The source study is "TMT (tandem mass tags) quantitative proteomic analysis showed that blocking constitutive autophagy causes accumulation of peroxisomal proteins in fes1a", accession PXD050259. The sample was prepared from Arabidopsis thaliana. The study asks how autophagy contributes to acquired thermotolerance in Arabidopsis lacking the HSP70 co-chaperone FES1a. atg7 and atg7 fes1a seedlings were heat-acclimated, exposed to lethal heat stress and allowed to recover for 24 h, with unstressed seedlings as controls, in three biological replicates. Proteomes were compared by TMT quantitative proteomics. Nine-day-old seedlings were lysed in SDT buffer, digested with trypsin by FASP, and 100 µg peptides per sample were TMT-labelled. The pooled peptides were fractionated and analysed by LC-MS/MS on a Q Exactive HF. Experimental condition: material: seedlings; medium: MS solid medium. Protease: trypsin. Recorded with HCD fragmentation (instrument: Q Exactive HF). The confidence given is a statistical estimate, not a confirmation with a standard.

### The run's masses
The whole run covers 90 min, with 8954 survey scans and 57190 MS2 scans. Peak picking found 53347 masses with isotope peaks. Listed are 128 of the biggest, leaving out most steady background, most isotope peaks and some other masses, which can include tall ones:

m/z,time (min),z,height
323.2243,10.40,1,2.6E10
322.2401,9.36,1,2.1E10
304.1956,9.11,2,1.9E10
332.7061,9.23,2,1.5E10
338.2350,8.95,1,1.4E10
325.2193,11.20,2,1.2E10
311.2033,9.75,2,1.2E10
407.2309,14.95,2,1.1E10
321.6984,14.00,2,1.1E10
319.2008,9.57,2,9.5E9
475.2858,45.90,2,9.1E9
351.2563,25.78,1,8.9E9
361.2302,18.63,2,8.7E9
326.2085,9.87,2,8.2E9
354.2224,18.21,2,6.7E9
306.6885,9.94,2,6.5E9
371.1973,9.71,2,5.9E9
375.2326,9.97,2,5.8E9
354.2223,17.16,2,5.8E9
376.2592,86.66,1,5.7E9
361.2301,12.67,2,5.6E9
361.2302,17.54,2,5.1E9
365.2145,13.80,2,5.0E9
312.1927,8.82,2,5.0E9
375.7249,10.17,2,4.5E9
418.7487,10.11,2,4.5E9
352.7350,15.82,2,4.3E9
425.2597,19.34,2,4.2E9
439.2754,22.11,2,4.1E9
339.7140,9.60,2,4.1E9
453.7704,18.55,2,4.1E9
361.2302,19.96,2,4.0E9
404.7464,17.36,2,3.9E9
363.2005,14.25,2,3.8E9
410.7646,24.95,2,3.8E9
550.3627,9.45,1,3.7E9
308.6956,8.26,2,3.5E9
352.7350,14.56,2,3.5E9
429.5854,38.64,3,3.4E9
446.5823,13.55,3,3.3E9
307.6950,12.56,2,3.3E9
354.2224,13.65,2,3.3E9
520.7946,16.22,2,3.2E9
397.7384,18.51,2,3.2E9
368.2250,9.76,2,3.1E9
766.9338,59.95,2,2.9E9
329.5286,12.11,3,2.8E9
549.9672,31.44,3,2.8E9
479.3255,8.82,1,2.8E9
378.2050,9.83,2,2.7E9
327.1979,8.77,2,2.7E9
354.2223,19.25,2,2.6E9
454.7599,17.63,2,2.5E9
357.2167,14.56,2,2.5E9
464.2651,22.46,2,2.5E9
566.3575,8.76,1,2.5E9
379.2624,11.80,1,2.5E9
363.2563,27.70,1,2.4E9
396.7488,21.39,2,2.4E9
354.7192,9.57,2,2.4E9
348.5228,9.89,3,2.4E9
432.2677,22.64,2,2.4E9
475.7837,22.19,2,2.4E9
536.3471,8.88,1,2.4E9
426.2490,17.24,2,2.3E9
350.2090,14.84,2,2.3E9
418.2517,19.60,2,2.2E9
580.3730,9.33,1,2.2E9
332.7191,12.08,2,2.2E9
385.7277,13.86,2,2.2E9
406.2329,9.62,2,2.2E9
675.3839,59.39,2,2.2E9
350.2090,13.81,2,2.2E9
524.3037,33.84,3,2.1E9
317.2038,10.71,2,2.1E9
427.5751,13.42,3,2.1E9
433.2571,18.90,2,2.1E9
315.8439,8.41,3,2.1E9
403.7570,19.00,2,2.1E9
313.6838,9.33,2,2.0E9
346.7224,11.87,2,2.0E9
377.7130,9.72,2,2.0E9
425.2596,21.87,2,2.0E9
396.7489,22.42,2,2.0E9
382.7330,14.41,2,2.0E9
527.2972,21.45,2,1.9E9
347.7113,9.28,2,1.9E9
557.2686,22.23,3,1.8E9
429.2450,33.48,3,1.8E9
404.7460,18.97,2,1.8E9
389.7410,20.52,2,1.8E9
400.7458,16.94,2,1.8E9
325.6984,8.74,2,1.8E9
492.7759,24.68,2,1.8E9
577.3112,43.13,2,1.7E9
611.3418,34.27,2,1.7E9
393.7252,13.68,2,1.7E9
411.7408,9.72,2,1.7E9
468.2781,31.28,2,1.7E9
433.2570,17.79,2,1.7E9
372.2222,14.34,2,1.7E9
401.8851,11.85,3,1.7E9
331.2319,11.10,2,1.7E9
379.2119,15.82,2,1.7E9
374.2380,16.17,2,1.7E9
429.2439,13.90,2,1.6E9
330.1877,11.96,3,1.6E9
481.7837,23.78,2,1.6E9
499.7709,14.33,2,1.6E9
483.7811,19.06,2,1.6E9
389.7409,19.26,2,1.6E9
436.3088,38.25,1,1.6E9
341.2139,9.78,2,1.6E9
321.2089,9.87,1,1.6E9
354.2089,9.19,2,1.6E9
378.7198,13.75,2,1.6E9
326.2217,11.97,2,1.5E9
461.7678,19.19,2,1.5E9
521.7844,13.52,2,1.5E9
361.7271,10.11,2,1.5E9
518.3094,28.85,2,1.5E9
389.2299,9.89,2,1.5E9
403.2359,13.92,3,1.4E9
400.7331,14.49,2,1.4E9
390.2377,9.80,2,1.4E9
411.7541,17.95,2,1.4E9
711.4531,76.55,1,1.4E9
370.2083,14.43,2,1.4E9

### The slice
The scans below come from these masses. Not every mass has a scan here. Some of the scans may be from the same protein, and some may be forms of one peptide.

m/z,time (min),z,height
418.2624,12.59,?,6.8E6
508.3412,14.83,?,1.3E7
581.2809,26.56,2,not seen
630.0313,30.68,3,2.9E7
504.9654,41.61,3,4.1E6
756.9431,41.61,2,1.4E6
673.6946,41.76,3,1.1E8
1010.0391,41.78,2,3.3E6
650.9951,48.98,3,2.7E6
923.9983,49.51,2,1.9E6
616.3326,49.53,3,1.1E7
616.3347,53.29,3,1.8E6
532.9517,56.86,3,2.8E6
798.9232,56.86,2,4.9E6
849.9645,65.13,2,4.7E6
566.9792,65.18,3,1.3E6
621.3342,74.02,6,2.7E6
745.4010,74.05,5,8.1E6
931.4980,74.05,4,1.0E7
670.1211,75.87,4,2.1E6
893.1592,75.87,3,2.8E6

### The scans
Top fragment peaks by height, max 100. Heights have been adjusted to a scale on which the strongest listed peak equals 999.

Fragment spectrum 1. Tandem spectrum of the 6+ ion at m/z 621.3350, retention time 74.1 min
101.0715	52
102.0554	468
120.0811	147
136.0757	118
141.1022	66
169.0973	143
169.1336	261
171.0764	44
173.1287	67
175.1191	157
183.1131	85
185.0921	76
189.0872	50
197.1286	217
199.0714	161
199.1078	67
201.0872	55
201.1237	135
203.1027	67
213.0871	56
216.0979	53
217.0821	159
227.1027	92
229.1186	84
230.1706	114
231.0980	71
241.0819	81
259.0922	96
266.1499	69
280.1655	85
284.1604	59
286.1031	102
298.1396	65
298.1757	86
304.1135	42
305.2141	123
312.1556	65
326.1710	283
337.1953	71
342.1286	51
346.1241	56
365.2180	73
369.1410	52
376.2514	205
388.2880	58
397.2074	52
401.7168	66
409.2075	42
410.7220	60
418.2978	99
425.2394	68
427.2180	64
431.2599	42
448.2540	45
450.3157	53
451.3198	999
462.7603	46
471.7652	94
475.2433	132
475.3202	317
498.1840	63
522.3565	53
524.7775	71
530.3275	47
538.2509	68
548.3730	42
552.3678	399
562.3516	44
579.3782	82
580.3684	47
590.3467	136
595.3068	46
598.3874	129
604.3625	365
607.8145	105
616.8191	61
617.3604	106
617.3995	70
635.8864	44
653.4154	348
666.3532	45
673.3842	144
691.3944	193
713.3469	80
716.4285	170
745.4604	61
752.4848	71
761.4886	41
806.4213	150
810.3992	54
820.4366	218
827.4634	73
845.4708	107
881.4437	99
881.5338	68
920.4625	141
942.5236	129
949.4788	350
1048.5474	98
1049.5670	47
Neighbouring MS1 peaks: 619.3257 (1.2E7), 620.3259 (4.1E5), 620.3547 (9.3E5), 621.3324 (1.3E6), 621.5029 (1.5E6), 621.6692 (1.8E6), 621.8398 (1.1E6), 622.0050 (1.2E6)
Labelled peaks: 451.3198 y1, 102.0554 imm. E, 552.3678 y2, 604.3625 b3, 949.4788 b6, 653.4154 y3, 475.3202 b2, 326.1710 int(PVE), 820.4366 b5, 376.2514 b1, 691.3944 b4, 673.3842 b4-H2O, 305.2141 intact tag, 286.1031 int(SES-H2O), 1048.5474 b7, 298.1757 int(SLP), 280.1655 int(SLP-H2O), 365.2180 int(PAPV), 752.4848 y4, 266.1499 int(PAP), 425.2394 int(PVEV), 881.5338 y5, 427.2180 int(ESLP), 346.1241 int(ESE), 101.0715 imm. Q, 397.2074 int(APVE), 530.3275 y7-H2O++, 595.3068 int(PAPVTE), 304.1135 int(SES)
Top candidate: [+304.2071]-AVESEEVTTVSESLPAPVTESQAPVEVTTK[+304.2071]
Estimated confidence: high
From: Cytosolic calcium-binding protein 1 (CCaP1, Q9SXE9)

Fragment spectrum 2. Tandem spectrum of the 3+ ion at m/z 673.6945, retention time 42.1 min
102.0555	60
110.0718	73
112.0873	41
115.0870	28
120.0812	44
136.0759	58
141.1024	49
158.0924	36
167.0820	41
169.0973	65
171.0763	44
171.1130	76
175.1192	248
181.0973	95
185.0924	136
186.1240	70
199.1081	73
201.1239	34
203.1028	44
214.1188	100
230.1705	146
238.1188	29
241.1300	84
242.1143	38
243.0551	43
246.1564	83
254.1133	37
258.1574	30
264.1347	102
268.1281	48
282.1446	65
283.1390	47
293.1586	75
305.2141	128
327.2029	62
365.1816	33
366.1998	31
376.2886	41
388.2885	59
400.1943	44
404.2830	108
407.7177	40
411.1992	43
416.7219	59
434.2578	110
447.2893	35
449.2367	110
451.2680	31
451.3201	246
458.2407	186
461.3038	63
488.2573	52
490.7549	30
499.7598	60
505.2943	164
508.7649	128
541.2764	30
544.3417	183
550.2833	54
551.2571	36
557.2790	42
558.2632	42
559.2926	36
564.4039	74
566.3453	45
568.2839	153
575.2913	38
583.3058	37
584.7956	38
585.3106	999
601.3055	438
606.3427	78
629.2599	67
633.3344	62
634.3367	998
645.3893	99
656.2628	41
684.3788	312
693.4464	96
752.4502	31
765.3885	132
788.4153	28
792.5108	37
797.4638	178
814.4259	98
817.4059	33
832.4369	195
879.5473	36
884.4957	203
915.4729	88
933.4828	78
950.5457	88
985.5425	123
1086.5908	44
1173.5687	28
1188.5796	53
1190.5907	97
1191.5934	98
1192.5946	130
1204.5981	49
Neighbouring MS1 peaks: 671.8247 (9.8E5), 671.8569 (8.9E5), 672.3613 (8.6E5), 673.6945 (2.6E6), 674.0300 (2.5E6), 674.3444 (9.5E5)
Labelled peaks: 585.3106 y5, 634.3367 b3, 684.3788 y6, 175.1192 y1, 884.4957 y8, 832.4369 b5, 797.4638 y7, 505.2943 b2, 568.2839 y5-NH3, 185.0924 int(TT-H2O), 305.2141 intact tag, 985.5425 y9, 434.2578 b1, 814.4259 b5-H2O, 181.0973 int(PT-H2O), 915.4729 b6-H2O, 933.4828 b6, 606.3427 a3, 171.1130 int(PT-CO), 293.1586 y5++, 199.1081 int(PT), 169.0973 int(PA), 102.0555 imm. E, 488.2573 y4, 1204.5981 b9-H2O, 141.1024 int(PA-CO), 283.1390 int(PAN), 203.1028 int(TT), 1086.5908 y10, 400.1943 y3-NH3, 411.1992 int(PANQ), 112.0873 imm. R-NH3, 158.0924 y1-NH3, 201.1239 int(SL)
Top candidate: [+304.2071]-EAEPTTTTSLVPANQR
Estimated confidence: very high
From: Large ribosomal subunit protein uL13c (RPL13, Q9SYL9)

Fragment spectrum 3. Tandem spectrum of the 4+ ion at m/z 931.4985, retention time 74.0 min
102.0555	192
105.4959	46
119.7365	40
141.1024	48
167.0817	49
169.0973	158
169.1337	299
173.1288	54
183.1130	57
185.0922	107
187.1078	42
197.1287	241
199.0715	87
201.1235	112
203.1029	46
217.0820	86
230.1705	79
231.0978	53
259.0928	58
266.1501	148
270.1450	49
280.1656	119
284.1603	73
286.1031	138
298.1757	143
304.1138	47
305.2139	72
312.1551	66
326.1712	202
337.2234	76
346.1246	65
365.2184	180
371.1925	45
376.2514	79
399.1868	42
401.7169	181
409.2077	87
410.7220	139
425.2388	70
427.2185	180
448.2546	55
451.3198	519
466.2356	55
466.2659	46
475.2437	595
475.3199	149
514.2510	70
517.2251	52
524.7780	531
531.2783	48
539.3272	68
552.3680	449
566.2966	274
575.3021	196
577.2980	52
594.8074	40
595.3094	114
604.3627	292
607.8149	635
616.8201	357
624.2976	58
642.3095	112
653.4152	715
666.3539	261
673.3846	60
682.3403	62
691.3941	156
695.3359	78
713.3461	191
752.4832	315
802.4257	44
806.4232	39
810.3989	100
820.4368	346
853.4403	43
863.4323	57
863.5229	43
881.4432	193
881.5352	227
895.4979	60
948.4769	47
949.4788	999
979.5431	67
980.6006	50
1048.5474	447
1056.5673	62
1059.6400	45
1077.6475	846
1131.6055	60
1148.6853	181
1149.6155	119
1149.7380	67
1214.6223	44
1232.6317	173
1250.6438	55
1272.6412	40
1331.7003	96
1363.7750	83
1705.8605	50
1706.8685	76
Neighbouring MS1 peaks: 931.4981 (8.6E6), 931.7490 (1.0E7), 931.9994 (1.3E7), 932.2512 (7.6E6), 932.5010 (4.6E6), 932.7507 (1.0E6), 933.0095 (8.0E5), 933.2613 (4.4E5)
The same neutral mass as scan 1, at another charge and at about the same time. Shared peaks include that scan's b4, b5, b6, b7, y1, y2, y3 and y4.
Labelled peaks: 949.4788 b6, 1077.6475 y7, 653.4152 y3, 451.3198 y1, 552.3680 y2, 1048.5474 b7, 820.4368 b5, 752.4832 y4, 169.1337 int(PV-CO), 604.3627 b3, 197.1287 int(PV), 326.1712 int(PVE), 102.0555 imm. E, 1148.6853 y8, 365.2184 int(PAPV), 427.2185 int(ESLP), 1232.6317 b9-H2O, 169.0973 int(PA), 691.3941 b4, 475.3199 b2, 266.1501 int(PAP), 298.1757 int(SLP), 286.1031 int(SES-H2O), 280.1656 int(SLP-H2O), 595.3094 int(PAPVTE), 201.1235 int(VT), 642.3095 int(PVTESQ), 185.0922 int(TT-H2O), 1331.7003 b10-H2O, 199.0715 int(ES-H2O), 217.0820 int(ES), 1363.7750 y10, 376.2514 b1, 305.2139 intact tag, 514.2510 int(PVTES), 425.2388 int(PVEV), 539.3272 y7++, 979.5431 y16++, 346.1246 int(ESE), 895.4979 y14++, 673.3846 b4-H2O, 259.0928 int(EE), 183.1130 int(VT-H2O), 1250.6438 b9, 173.1288 int(VT-CO), 231.0978 int(TE), 980.6006 y6, 141.1024 int(PA-CO), 304.1138 int(SES), 203.1029 int(TT), 466.2659 int(PAPVT), 1059.6400 y7-H2O, 802.4257 b5-H2O, 863.5229 y5-H2O, 187.1078 int(VS)
Top candidate: [+304.2071]-AVESEEVTTVSESLPAPVTESQAPVEVTTK[+304.2071]
Estimated confidence: very high
From: Cytosolic calcium-binding protein 1 (CCaP1, Q9SXE9)

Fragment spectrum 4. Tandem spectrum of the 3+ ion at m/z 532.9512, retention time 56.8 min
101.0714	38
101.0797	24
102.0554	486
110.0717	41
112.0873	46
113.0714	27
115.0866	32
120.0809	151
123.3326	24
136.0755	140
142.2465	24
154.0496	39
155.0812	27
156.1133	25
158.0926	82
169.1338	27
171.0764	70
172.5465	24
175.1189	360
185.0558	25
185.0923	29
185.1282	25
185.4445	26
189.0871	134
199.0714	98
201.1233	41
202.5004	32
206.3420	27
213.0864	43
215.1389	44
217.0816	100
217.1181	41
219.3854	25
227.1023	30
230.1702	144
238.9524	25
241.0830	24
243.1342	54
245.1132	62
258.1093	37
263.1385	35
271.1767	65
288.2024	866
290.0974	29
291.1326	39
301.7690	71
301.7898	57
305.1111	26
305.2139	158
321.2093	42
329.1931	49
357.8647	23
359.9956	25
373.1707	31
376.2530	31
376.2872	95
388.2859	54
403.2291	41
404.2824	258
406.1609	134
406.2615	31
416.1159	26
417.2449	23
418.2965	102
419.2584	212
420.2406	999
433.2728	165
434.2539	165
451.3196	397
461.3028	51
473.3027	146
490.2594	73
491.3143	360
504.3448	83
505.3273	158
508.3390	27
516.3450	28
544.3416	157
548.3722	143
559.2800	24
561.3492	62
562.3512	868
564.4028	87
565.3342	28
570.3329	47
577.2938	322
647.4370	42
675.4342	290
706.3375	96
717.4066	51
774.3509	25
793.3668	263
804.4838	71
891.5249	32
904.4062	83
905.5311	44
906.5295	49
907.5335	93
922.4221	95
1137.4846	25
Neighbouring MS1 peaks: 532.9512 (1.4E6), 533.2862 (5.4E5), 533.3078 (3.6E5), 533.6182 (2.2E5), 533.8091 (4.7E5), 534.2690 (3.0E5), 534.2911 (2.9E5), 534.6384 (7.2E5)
Labelled peaks: 562.3512 b3, 288.2024 y2, 102.0554 imm. E, 175.1189 y1, 491.3143 b2, 577.2938 y5, 675.4342 b4, 793.3668 y7, 404.2824 b1, 305.2139 intact tag, 544.3416 b3-H2O, 473.3027 b2-H2O, 189.0871 int(ES-CO), 217.0816 int(ES), 199.0714 int(ES-H2O), 706.3375 y6, 376.2872 a1, 904.4062 y8-H2O, 158.0926 y1-NH3, 490.2594 y4, 804.4838 b5, 271.1767 y2-NH3, 243.1342 int(LE), 112.0873 imm. R-NH3, 215.1389 int(LE-CO), 647.4370 a4, 403.2291 y3, 290.0974 int(SSD), 185.1282 int(AL), 559.2800 y5-H2O
Top candidate: [+304.2071]-VSALESESSDLR
Estimated confidence: very high
From: Uncharacterized protein At4g15545 (At4g15545, Q93W28)

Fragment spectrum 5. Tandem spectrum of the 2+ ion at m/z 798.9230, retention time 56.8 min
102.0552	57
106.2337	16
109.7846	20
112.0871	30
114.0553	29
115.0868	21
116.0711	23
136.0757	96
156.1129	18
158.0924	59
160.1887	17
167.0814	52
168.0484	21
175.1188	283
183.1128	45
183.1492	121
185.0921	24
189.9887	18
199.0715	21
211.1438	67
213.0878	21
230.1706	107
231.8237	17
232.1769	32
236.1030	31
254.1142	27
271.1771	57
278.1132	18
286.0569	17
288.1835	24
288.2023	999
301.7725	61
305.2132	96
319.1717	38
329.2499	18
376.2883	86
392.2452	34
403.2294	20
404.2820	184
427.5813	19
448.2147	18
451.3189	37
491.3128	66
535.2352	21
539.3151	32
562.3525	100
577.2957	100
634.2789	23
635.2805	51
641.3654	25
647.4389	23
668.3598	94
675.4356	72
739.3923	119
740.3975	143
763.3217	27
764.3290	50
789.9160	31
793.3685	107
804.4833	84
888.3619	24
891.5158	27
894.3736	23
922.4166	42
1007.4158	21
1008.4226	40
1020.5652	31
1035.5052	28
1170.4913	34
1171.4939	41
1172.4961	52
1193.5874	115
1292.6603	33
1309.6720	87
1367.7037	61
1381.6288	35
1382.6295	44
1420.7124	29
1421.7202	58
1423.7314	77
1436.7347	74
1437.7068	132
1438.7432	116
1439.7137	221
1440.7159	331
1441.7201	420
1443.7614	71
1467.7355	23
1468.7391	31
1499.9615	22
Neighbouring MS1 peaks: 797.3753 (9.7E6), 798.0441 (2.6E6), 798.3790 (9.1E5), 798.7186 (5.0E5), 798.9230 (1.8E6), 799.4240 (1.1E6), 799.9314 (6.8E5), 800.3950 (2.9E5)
The same neutral mass as scan 4, in a different charge state and at about the same time. Shared peaks include that scan's b3, b4, b5, y1, y2, y3, y5 and y7.
Labelled peaks: 288.2023 y2, 175.1188 y1, 404.2820 b1, 1193.5874 y11, 793.3685 y7, 562.3525 b3, 577.2957 y5, 305.2132 intact tag, 376.2883 a1, 804.4833 b5, 675.4356 b4, 491.3128 b2, 158.0924 y1-NH3, 271.1771 y2-NH3, 102.0552 imm. E, 922.4166 y8, 1020.5652 b7, 789.9160 precursor-H2O++, 112.0871 imm. R-NH3, 1035.5052 y9, 891.5158 b6, 647.4389 a4, 403.2294 y3
Top candidate: [+304.2071]-VSALESESSDLR
Estimated confidence: very high
From: Uncharacterized protein At4g15545 (At4g15545, Q93W28)

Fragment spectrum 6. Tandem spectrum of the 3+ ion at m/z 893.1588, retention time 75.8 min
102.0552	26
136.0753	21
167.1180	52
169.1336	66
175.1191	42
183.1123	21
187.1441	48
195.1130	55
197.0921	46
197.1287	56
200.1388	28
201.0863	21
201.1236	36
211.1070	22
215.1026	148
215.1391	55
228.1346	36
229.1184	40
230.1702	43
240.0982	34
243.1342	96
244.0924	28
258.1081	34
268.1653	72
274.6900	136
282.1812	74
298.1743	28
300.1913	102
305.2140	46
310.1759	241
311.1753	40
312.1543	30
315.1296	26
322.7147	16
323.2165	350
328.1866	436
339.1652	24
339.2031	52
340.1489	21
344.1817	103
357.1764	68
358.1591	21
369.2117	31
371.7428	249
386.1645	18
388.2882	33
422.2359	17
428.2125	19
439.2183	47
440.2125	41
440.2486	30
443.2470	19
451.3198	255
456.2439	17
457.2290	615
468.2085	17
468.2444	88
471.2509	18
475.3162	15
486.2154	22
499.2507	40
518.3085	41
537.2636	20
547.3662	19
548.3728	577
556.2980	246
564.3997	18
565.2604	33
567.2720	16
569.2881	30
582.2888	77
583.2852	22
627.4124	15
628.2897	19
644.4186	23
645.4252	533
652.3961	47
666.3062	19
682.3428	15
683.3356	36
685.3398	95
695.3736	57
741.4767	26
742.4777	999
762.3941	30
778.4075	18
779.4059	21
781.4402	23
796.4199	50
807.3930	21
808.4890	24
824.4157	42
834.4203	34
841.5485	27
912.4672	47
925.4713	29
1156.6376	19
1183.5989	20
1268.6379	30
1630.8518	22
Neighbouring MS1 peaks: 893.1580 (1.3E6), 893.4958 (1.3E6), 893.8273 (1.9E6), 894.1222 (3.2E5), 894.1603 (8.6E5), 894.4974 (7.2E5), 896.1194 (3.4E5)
Labelled peaks: 742.4777 y4, 457.2290 b4, 548.3728 y2, 645.4252 y3, 328.1866 b3, 323.2165 y3++, 451.3198 y1, 371.7428 y4++, 556.2980 b5, 310.1759 b3-H2O, 215.1026 b2, 274.6900 y2++, 344.1817 int(TIE), 300.1913 a3, 243.1342 int(IE), 685.3398 b6, 468.2444 int(PVAAE), 582.2888 int(PVAAEN), 268.1653 int(PVA), 357.1764 int(VEQ), 169.1336 int(PV-CO), 197.1287 int(PV), 195.1130 int(PP), 215.1391 int(TI), 339.2031 int(PVAA), 167.1180 int(PP-CO), 187.1441 int(TI-CO), 439.2183 b4-H2O, 912.4672 b8, 305.2140 intact tag, 197.0921 b2-H2O, 229.1184 int(EV), 228.1346 int(QV), 201.1236 int(VT), 240.0982 int(EQ-H2O), 258.1081 int(EQ), 369.2117 int(TPVA), 200.1388 int(QV-CO), 244.0924 int(EN), 298.1743 int(VTP), 841.5485 y5, 315.1296 int(AEN), 102.0552 imm. E, 339.1652 int(VEQ-H2O), 211.1070 int(EV-H2O), 183.1123 int(VT-H2O), 201.0863 int(AE), 358.1591 int(EVE), 340.1489 int(EVE-H2O), 428.2125 int(AENI), 443.2470 int(TIEV), 386.1645 int(AAEN), 456.2439 int(VEQV), 627.4124 y3-H2O
Top candidate: [+42.0106]-ATIEVEQVTPVAAENIEVPPPK[+304.2071]
Estimated confidence: very high
From: Cytosolic calcium-binding protein 1 (CCaP1, Q9SXE9)

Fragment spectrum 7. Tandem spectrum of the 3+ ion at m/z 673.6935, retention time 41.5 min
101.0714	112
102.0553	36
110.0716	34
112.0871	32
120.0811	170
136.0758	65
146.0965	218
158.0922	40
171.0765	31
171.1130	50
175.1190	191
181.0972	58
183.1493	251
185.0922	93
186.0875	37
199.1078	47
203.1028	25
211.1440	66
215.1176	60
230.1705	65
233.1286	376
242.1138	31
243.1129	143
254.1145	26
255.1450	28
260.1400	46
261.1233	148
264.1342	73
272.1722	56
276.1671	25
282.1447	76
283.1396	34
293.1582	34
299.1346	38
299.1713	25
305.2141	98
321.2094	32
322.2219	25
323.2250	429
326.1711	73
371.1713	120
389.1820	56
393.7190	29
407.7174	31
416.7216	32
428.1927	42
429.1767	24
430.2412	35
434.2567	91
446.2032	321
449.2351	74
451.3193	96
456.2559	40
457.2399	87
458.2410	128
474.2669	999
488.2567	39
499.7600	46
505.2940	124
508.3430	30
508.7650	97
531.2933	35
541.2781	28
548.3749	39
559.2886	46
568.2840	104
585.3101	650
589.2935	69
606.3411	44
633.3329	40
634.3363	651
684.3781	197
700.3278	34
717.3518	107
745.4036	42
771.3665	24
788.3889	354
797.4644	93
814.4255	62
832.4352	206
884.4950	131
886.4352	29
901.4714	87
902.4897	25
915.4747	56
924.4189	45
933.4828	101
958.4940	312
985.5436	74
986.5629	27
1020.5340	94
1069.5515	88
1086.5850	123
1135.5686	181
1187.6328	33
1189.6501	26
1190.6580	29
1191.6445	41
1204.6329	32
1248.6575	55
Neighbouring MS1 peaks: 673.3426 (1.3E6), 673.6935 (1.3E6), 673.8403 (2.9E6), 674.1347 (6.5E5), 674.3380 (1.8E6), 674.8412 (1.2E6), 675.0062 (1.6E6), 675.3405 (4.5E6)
The same precursor as scan 2. Recurring here: that scan's y4, y5, y5++, y6, y7, y8, y9 and y10.
Labelled peaks: 634.3363 b3, 585.3101 y5, 832.4352 b5, 684.3781 y6, 175.1190 y1, 884.4950 y8, 505.2940 b2, 1086.5850 y10, 101.0714 imm. Q, 568.2840 y5-NH3, 933.4828 b6, 305.2141 intact tag, 797.4644 y7, 434.2567 b1, 985.5436 y9, 814.4255 b5-H2O, 915.4747 b6-H2O, 606.3411 a3, 158.0922 y1-NH3, 488.2567 y4, 102.0553 imm. E, 293.1582 y5++, 283.1396 int(PAN), 1187.6328 y11, 112.0871 imm. R-NH3
Top candidate: [+304.2071]-EAEPTTTTSLVPANQR
Estimated confidence: very high
From: Large ribosomal subunit protein uL13c (RPL13, Q9SYL9)

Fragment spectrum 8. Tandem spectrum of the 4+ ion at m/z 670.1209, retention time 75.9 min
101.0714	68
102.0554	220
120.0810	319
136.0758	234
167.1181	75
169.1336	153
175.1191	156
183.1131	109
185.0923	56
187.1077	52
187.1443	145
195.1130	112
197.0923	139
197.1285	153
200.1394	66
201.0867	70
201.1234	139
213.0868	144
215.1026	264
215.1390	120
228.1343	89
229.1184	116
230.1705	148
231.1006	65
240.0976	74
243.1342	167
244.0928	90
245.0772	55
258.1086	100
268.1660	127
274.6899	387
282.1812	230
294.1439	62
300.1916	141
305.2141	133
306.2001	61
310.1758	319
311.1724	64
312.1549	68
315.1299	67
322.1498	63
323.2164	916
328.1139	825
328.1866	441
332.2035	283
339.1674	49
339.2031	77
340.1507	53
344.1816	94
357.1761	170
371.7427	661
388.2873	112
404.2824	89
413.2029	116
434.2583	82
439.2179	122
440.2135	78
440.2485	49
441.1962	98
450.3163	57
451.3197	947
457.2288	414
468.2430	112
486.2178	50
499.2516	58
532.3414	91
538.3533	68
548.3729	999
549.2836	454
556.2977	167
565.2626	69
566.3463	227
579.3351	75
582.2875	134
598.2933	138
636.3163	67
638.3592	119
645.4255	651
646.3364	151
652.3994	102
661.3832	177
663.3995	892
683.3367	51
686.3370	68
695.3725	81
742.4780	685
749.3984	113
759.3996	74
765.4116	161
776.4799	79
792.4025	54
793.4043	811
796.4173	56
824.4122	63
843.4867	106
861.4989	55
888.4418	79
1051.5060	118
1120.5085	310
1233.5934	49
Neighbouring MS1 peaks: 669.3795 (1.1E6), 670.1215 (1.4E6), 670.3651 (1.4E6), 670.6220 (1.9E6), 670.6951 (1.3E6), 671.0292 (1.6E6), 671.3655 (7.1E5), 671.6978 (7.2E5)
The same neutral mass as scan 6, in a different charge state and at about the same time. Shared peaks include scan 6's b5, y1, y2, y2++, y3, y3++, y4 and y4++.
Labelled peaks: 548.3729 y2, 451.3197 y1, 323.2164 y3++, 742.4780 y4, 371.7427 y4++, 645.4255 y3, 328.1866 b3, 457.2288 b4, 274.6899 y2++, 310.1758 b3-H2O, 215.1026 b2, 102.0554 imm. E, 357.1761 int(VEQ), 556.2977 b5, 300.1916 a3, 197.0923 b2-H2O, 582.2875 int(PVAAEN), 305.2141 intact tag, 268.1660 int(PVA), 439.2179 b4-H2O, 468.2430 int(PVAAE), 344.1816 int(TIE), 339.2031 int(PVAA), 101.0714 imm. Q, 315.1299 int(AEN), 187.1077 a2, 486.2178 int(EVEQ), 339.1674 int(VEQ-H2O)
Top candidate: [+42.0106]-ATIEVEQVTPVAAENIEVPPPK[+304.2071]
Estimated confidence: high
From: Cytosolic calcium-binding protein 1 (CCaP1, Q9SXE9)
Likely co-fragmented peptide: [+304.2071]-VQELSVYEINELDR, charge 3, m/z 671.03; its peaks: 175.1191 y1, 532.3414 b2, 661.3832 b3, 759.3996 y6, 861.4989 b5, 888.4418 y7, 1051.5060 y8

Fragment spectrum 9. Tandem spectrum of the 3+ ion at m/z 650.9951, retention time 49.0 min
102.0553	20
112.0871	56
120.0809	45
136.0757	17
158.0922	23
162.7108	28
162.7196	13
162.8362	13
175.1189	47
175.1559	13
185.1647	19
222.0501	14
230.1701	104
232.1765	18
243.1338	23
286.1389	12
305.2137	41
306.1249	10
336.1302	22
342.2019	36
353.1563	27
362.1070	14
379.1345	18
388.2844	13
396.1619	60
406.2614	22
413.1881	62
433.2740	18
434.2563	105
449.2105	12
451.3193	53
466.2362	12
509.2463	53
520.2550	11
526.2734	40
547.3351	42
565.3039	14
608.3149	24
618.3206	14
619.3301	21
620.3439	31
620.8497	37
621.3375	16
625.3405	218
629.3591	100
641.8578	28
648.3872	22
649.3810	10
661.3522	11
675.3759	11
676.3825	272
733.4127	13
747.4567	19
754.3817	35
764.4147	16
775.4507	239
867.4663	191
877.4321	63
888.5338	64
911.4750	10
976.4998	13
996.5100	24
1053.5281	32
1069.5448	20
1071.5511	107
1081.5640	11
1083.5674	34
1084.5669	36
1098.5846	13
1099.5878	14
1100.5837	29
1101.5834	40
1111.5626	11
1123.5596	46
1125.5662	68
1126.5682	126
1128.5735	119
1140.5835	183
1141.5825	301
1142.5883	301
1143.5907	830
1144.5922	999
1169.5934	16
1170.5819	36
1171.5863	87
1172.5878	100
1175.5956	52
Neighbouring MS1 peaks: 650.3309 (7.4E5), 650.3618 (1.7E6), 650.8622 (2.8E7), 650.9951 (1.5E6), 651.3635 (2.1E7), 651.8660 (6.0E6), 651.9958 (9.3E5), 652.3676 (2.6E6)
Labelled peaks: 1125.5662 y7-CH4SO, 877.4321 b5, 451.3193 y1, 1123.5596 b7, 120.0809 imm. F, 305.2137 intact tag, 433.2740 b1, 764.4147 y4-CH4SO, 976.4998 b6, 661.3522 b3, 649.3810 y3-CH4SO, 911.4750 y5-CH4SO
Top candidate: [+304.2071]-QNNTDVFDDM[+15.9949]K[+304.2071]
Estimated confidence: high
From: Beta carbonic anhydrase 5, chloroplastic (BCA5, Q94CE3)

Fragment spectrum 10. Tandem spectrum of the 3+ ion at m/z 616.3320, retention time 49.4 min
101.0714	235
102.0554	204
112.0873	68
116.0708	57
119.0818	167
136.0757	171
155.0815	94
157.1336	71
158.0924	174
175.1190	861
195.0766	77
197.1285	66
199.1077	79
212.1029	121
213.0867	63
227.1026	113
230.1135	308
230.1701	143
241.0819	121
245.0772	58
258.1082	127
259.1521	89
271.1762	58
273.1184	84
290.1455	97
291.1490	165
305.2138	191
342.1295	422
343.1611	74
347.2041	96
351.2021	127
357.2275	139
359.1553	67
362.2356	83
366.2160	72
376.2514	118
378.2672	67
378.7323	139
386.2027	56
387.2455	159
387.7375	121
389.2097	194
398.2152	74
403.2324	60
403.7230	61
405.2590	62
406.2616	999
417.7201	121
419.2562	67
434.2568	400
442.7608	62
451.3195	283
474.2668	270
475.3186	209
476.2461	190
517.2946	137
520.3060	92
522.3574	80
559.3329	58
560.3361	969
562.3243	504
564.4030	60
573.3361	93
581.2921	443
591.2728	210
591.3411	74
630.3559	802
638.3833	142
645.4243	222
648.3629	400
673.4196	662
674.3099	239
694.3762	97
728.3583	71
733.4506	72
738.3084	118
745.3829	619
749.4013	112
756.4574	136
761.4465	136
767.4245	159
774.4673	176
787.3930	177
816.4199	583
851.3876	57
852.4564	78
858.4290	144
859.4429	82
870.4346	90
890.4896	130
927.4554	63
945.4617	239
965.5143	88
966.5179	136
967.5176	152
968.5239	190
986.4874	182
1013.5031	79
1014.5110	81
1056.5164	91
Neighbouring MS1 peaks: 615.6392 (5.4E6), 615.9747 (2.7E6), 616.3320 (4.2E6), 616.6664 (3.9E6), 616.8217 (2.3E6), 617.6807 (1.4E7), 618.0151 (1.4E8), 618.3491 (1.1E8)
Labelled peaks: 406.2616 b1, 560.3361 b3, 175.1190 y1, 630.3559 y6, 673.4196 b4, 745.3829 y7, 816.4199 y8, 230.1135 int(TQ), 474.2668 y4, 945.4617 y9, 101.0714 imm. Q, 645.4243 a4, 475.3186 a2, 102.0554 imm. E, 305.2138 intact tag, 774.4673 b5, 158.0924 y1-NH3, 756.4574 b5-H2O, 258.1082 int(QE), 212.1029 int(TQ-H2O), 290.1455 y2, 155.0815 int(PG), 573.3361 y5, 273.1184 y2-NH3, 343.1611 int(AN[+0.9840]GV), 728.3583 y7-NH3, 112.0873 imm. R-NH3, 378.2672 a1, 359.1553 int(TQE), 927.4554 y9-H2O, 403.2324 y3, 386.2027 y3-NH3
Top candidate: [+304.2071]-TPGLTQEAN[+0.9840]GVAIDR
Estimated confidence: very high
From: Beta carbonic anhydrase 5, chloroplastic (BCA5, Q94CE3)

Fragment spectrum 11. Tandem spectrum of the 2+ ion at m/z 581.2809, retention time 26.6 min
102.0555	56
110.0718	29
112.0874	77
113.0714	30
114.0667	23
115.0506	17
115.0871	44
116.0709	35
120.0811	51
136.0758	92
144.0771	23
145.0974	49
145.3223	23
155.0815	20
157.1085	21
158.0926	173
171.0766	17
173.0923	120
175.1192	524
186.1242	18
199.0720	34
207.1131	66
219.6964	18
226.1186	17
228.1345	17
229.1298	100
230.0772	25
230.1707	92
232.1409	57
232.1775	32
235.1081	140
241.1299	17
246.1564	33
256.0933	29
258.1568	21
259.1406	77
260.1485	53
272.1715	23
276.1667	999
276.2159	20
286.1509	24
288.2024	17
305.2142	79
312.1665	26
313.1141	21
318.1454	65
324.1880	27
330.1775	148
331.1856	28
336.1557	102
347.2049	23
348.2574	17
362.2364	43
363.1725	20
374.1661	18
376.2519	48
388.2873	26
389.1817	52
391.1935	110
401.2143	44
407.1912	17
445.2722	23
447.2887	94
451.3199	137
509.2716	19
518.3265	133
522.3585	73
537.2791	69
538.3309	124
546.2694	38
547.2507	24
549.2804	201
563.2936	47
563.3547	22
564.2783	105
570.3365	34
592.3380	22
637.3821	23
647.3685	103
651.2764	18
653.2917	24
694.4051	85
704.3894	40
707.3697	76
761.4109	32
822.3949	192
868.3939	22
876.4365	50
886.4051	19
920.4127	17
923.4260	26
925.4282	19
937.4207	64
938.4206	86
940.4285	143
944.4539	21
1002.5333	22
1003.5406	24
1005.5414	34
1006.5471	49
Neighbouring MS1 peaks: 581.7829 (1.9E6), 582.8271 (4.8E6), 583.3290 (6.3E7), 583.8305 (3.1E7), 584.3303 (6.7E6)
Labelled peaks: 276.1667 y2, 175.1192 y1, 549.2804 precursor-CH4SO++, 822.3949 b5-CH4SO, 158.0926 y1-NH3, 391.1935 y3, 305.2142 intact tag, 112.0874 imm. R-NH3, 259.1406 y2-NH3, 707.3697 b4-CH4SO, 318.1454 y5-H2O++, 120.0811 imm. F, 362.2364 b1, 653.2917 y5, 445.2722 b2-CH4SO, 592.3380 b3-CH4SO, 258.1568 y2-H2O, 157.1085 y1-H2O, 509.2716 b2, 374.1661 y3-NH3
Top candidate: [+304.2071]-GM[+15.9949]FDDTR
Estimated confidence: very high
From: Uncharacterized protein At4g15545 (At4g15545, Q93W28)

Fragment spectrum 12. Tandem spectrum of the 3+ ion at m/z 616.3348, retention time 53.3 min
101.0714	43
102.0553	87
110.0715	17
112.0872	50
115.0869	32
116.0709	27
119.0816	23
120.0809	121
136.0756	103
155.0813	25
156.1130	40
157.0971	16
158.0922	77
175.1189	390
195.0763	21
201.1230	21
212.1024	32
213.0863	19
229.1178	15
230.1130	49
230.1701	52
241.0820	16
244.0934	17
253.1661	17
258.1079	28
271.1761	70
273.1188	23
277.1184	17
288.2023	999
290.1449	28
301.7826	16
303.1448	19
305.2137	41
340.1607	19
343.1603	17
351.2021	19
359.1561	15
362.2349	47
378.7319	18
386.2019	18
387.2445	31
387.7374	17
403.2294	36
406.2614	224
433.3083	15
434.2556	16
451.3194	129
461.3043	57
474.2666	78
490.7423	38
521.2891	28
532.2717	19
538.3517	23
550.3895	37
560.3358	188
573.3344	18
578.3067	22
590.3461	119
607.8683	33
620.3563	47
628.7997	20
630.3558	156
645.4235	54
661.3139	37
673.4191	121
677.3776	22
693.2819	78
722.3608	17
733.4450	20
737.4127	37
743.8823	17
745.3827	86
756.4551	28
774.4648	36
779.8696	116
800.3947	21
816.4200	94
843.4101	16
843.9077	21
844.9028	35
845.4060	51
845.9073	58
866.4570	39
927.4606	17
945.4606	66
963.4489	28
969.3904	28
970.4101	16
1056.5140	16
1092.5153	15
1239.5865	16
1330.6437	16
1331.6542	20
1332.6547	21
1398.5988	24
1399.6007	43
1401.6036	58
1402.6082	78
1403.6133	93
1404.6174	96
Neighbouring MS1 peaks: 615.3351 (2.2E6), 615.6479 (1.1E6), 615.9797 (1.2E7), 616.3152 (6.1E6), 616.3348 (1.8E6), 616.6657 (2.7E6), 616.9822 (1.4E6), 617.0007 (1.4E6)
Same precursor as scan 10, but 4 min later. Shared peaks include scan 10's y2, y3, y4, y5, y6, y7, y8 and y9.
Labelled peaks: 175.1189 y1, 406.2614 b1, 560.3358 b3, 630.3558 y6, 673.4191 b4, 816.4200 y8, 102.0553 imm. E, 745.3827 y7, 474.2666 y4, 158.0922 y1-NH3, 945.4606 y9, 645.4235 a4, 112.0872 imm. R-NH3, 101.0714 imm. Q, 305.2137 intact tag, 403.2294 y3, 774.4648 b5, 756.4551 b5-H2O, 290.1449 y2, 273.1188 y2-NH3, 573.3344 y5, 386.2019 y3-NH3, 343.1603 int(AN[+0.9840]GV), 244.0934 int(AN[+0.9840]G), 359.1561 int(TQE)
Top candidate: [+304.2071]-TPGLTQEAN[+0.9840]GVAIDR
Estimated confidence: very high
From: Beta carbonic anhydrase 5, chloroplastic (BCA5, Q94CE3)

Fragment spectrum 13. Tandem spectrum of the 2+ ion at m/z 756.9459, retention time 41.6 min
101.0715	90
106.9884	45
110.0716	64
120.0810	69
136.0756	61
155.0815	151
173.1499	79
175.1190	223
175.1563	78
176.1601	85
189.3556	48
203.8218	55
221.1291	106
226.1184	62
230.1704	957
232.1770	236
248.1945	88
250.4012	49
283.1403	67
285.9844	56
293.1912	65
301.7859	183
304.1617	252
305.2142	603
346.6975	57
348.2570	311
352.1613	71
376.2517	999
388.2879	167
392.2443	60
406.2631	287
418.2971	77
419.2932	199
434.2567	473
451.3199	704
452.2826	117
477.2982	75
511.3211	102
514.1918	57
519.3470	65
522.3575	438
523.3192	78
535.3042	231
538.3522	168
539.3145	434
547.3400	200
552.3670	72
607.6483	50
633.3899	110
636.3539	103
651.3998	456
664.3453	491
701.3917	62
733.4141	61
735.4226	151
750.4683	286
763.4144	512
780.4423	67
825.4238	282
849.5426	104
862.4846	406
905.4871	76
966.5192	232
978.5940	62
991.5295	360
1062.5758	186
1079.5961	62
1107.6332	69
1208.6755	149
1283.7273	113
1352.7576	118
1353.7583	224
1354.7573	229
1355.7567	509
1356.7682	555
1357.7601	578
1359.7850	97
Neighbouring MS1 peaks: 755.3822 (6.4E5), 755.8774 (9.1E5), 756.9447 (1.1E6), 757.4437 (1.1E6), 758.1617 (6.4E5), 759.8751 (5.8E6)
Labelled peaks: 451.3199 y1, 305.2142 intact tag, 763.4144 b4, 664.3453 b3, 651.3998 y3, 522.3575 y2, 862.4846 b5, 991.5295 b6, 406.2631 b1, 750.4683 y4, 535.3042 b2, 1062.5758 b7, 735.4226 a4, 633.3899 y3-H2O, 849.5426 y5, 636.3539 a3, 1107.6332 y7
Top candidate: [+304.2071]-TEEVVEAK[+304.2071]
Estimated confidence: very high
From: Cytosolic calcium-binding protein 1 (CCaP1, Q9SXE9)

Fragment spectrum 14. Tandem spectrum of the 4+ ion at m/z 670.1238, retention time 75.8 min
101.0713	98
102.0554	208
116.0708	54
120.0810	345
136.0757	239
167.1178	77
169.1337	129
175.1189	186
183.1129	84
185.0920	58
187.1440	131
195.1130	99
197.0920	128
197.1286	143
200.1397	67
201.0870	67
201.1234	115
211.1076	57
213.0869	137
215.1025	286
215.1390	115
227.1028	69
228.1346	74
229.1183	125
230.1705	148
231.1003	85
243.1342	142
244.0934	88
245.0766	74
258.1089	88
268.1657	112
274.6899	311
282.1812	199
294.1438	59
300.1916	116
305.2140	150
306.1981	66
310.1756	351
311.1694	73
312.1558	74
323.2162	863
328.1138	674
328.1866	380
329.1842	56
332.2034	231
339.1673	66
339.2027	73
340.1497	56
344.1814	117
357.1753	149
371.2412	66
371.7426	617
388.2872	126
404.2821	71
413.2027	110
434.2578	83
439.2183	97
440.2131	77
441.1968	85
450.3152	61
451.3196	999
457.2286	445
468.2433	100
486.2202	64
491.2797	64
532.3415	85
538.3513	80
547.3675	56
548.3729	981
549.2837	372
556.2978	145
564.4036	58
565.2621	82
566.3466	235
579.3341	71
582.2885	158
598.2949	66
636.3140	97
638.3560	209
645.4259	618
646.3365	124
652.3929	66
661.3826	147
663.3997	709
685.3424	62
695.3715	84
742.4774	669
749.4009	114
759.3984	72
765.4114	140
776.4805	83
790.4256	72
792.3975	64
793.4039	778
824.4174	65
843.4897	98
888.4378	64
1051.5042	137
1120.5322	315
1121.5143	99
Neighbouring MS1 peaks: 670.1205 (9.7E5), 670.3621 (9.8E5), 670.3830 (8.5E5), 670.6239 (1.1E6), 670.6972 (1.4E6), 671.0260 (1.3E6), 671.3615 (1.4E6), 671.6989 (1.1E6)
Same neutral mass as scan 6, in a different charge state and at about the same time. Recurring here: that scan's b6, y1, y2, y2++, y3, y3++, y4 and y4++.
Labelled peaks: 451.3196 y1, 548.3729 y2, 323.2162 y3++, 742.4774 y4, 645.4259 y3, 371.7426 y4++, 457.2286 b4, 328.1866 b3, 310.1756 b3-H2O, 274.6899 y2++, 215.1025 b2, 102.0554 imm. E, 582.2885 int(PVAAEN), 305.2140 intact tag, 357.1753 int(VEQ), 556.2978 b5, 197.0920 b2-H2O, 344.1814 int(TIE), 300.1916 a3, 268.1657 int(PVA), 468.2433 int(PVAAE), 101.0713 imm. Q, 439.2183 b4-H2O, 311.1694 int(QVT-H2O), 339.2027 int(PVAA), 339.1673 int(VEQ-H2O), 486.2202 int(EVEQ), 685.3424 b6, 329.1842 int(QVT)
Top candidate: [+42.0106]-ATIEVEQVTPVAAENIEVPPPK[+304.2071]
Estimated confidence: high
From: Cytosolic calcium-binding protein 1 (CCaP1, Q9SXE9)
Likely co-fragmented peptide: [+304.2071]-VQELSVYEINELDR, charge 3, m/z 671.03; its peaks: 175.1189 y1, 532.3415 b2, 661.3826 b3, 759.3984 y6, 888.4378 y7, 1051.5042 y8

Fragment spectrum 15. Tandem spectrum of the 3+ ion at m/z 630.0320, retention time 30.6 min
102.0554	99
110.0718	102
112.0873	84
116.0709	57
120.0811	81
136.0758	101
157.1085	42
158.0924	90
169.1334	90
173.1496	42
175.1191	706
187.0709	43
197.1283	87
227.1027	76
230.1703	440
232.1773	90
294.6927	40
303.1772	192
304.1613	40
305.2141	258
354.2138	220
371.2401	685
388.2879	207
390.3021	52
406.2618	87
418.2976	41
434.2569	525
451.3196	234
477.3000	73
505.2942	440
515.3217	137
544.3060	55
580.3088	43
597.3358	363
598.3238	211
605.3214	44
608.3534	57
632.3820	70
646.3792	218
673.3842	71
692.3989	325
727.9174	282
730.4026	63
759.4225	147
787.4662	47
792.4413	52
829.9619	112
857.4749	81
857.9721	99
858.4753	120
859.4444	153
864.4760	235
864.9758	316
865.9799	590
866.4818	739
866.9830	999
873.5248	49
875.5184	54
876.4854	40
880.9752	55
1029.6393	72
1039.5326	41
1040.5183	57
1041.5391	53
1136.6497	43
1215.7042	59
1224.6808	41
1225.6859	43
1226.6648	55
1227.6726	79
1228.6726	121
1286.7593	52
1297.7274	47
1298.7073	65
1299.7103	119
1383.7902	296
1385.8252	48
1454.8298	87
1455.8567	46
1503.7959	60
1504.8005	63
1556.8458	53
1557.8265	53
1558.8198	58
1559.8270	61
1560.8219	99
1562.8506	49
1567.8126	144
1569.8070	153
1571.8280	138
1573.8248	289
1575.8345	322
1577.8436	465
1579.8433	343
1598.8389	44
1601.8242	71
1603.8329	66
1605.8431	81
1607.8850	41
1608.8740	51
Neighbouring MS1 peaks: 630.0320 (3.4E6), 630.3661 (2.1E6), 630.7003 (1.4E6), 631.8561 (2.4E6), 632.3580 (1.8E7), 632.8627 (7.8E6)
Labelled peaks: 175.1191 y1, 371.2401 y3, 434.2569 b1, 505.2942 b2, 597.3358 y5, 692.3989 y10++, 1383.7902 y10, 727.9174 y11++, 305.2141 intact tag, 354.2138 y3-NH3, 646.3792 b7++, 859.4444 b6, 759.4225 b9++, 515.3217 y6++, 102.0554 imm. E, 158.0924 y1-NH3, 1454.8298 y11, 406.2618 a1, 112.0873 imm. R-NH3, 477.3000 a2, 1029.6393 y6, 673.3842 b4, 730.4026 b5, 1215.7042 y8, 608.3534 y8++, 787.4662 int(PAGEK[+304.2071]), 580.3088 y5-NH3, 157.1085 y1-H2O
Top candidate: [+304.2071]-EAPAGEK[+304.2071]PEPVR
Estimated confidence: very high
From: Small ribosomal subunit protein uS19x (RPS15D, Q9FY64)

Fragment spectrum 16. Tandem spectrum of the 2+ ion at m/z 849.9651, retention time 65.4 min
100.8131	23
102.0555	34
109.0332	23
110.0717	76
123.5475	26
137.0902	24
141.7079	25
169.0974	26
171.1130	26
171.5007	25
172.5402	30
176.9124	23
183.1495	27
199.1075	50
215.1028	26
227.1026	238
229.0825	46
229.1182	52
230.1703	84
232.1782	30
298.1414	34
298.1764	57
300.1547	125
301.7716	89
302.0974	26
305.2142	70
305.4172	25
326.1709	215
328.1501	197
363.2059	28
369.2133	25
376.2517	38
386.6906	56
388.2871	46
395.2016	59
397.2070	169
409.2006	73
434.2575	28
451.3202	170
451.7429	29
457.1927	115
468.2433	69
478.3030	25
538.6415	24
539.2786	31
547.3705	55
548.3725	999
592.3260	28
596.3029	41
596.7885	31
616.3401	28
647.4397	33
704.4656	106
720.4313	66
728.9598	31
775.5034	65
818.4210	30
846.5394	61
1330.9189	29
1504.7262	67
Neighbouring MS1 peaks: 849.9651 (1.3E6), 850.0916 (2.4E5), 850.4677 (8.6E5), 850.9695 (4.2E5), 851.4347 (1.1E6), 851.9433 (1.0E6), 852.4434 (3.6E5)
Labelled peaks: 548.3725 y2, 227.1026 int(EP), 326.1709 int(VEP), 328.1501 b3, 451.3202 y1, 397.2070 int(PEVA), 300.1547 a3, 457.1927 b4, 704.4656 y4, 305.2142 intact tag, 468.2433 int(PEVAA), 775.5034 y5, 846.5394 y6, 229.1182 int(VE), 199.1075 int(EP-CO), 229.0825 b2, 102.0555 imm. E, 647.4397 y3, 539.2786 int(PEVAAA), 171.1130 int(VA), 215.1028 int(DV)
Top candidate: [+42.0106]-ADVEPEVAAAGVPK[+304.2071]
Estimated confidence: very high
From: Small ribosomal subunit protein uS19x (RPS15D, Q9FY64) (or a close relative)

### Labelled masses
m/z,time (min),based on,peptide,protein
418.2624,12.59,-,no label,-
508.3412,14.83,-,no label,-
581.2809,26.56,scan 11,[+304.2071]-GM[+15.9949]FDDTR,At4g15545
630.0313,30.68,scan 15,[+304.2071]-EAPAGEK[+304.2071]PEPVR,RPS15D
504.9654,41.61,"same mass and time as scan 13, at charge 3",[+304.2071]-TEEVVEAK[+304.2071],CCaP1
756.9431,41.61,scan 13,[+304.2071]-TEEVVEAK[+304.2071],CCaP1
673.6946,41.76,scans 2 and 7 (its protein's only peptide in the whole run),[+304.2071]-EAEPTTTTSLVPANQR,RPL13 (rests on one peptide)
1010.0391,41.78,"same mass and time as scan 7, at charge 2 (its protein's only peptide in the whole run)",[+304.2071]-EAEPTTTTSLVPANQR,RPL13 (rests on one peptide)
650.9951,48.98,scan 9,[+304.2071]-QNNTDVFDDM[+15.9949]K[+304.2071],BCA5
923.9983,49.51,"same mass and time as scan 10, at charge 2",[+304.2071]-TPGLTQEAN[+0.9840]GVAIDR,BCA5
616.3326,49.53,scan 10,[+304.2071]-TPGLTQEAN[+0.9840]GVAIDR,BCA5
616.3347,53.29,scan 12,[+304.2071]-TPGLTQEAN[+0.9840]GVAIDR,BCA5
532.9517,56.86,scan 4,[+304.2071]-VSALESESSDLR,At4g15545
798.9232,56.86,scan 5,[+304.2071]-VSALESESSDLR,At4g15545
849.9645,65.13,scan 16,[+42.0106]-ADVEPEVAAAGVPK[+304.2071],RPS15D (or a close relative)
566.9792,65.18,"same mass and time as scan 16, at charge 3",[+42.0106]-ADVEPEVAAAGVPK[+304.2071],RPS15D (or a close relative)
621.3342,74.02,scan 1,[+304.2071]-AVESEEVTTVSESLPAPVTESQAPVEVTTK[+304.2071],CCaP1
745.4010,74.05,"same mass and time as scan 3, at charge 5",[+304.2071]-AVESEEVTTVSESLPAPVTESQAPVEVTTK[+304.2071],CCaP1
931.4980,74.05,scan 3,[+304.2071]-AVESEEVTTVSESLPAPVTESQAPVEVTTK[+304.2071],CCaP1
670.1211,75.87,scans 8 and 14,[+42.0106]-ATIEVEQVTPVAAENIEVPPPK[+304.2071],CCaP1
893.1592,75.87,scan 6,[+42.0106]-ATIEVEQVTPVAAENIEVPPPK[+304.2071],CCaP1

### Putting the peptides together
- Scans 1, 3, 6, 8, 13 and 14: 3 peptides of Cytosolic calcium-binding protein 1 (CCaP1, Q9SXE9). These scans cover residues 2-53 and 100-107 of its 152 residues.
- Scans 4, 5 and 11: 2 peptides of Uncharacterized protein At4g15545 (At4g15545, Q93W28). These scans cover residues 55-66 and 248-254 of its 337 residues.
- Scans 9, 10 and 12: 2 peptides of Beta carbonic anhydrase 5, chloroplastic (BCA5, Q94CE3). These scans cover residues 61-86 of its 301 residues.
- Scans 15 and 16: 2 peptides of Small ribosomal subunit protein uS19x (RPS15D, Q9FY64). These scans cover residues 2-15 and 73-84 of its 152 residues. 1 of the peptides could also come from a close relative.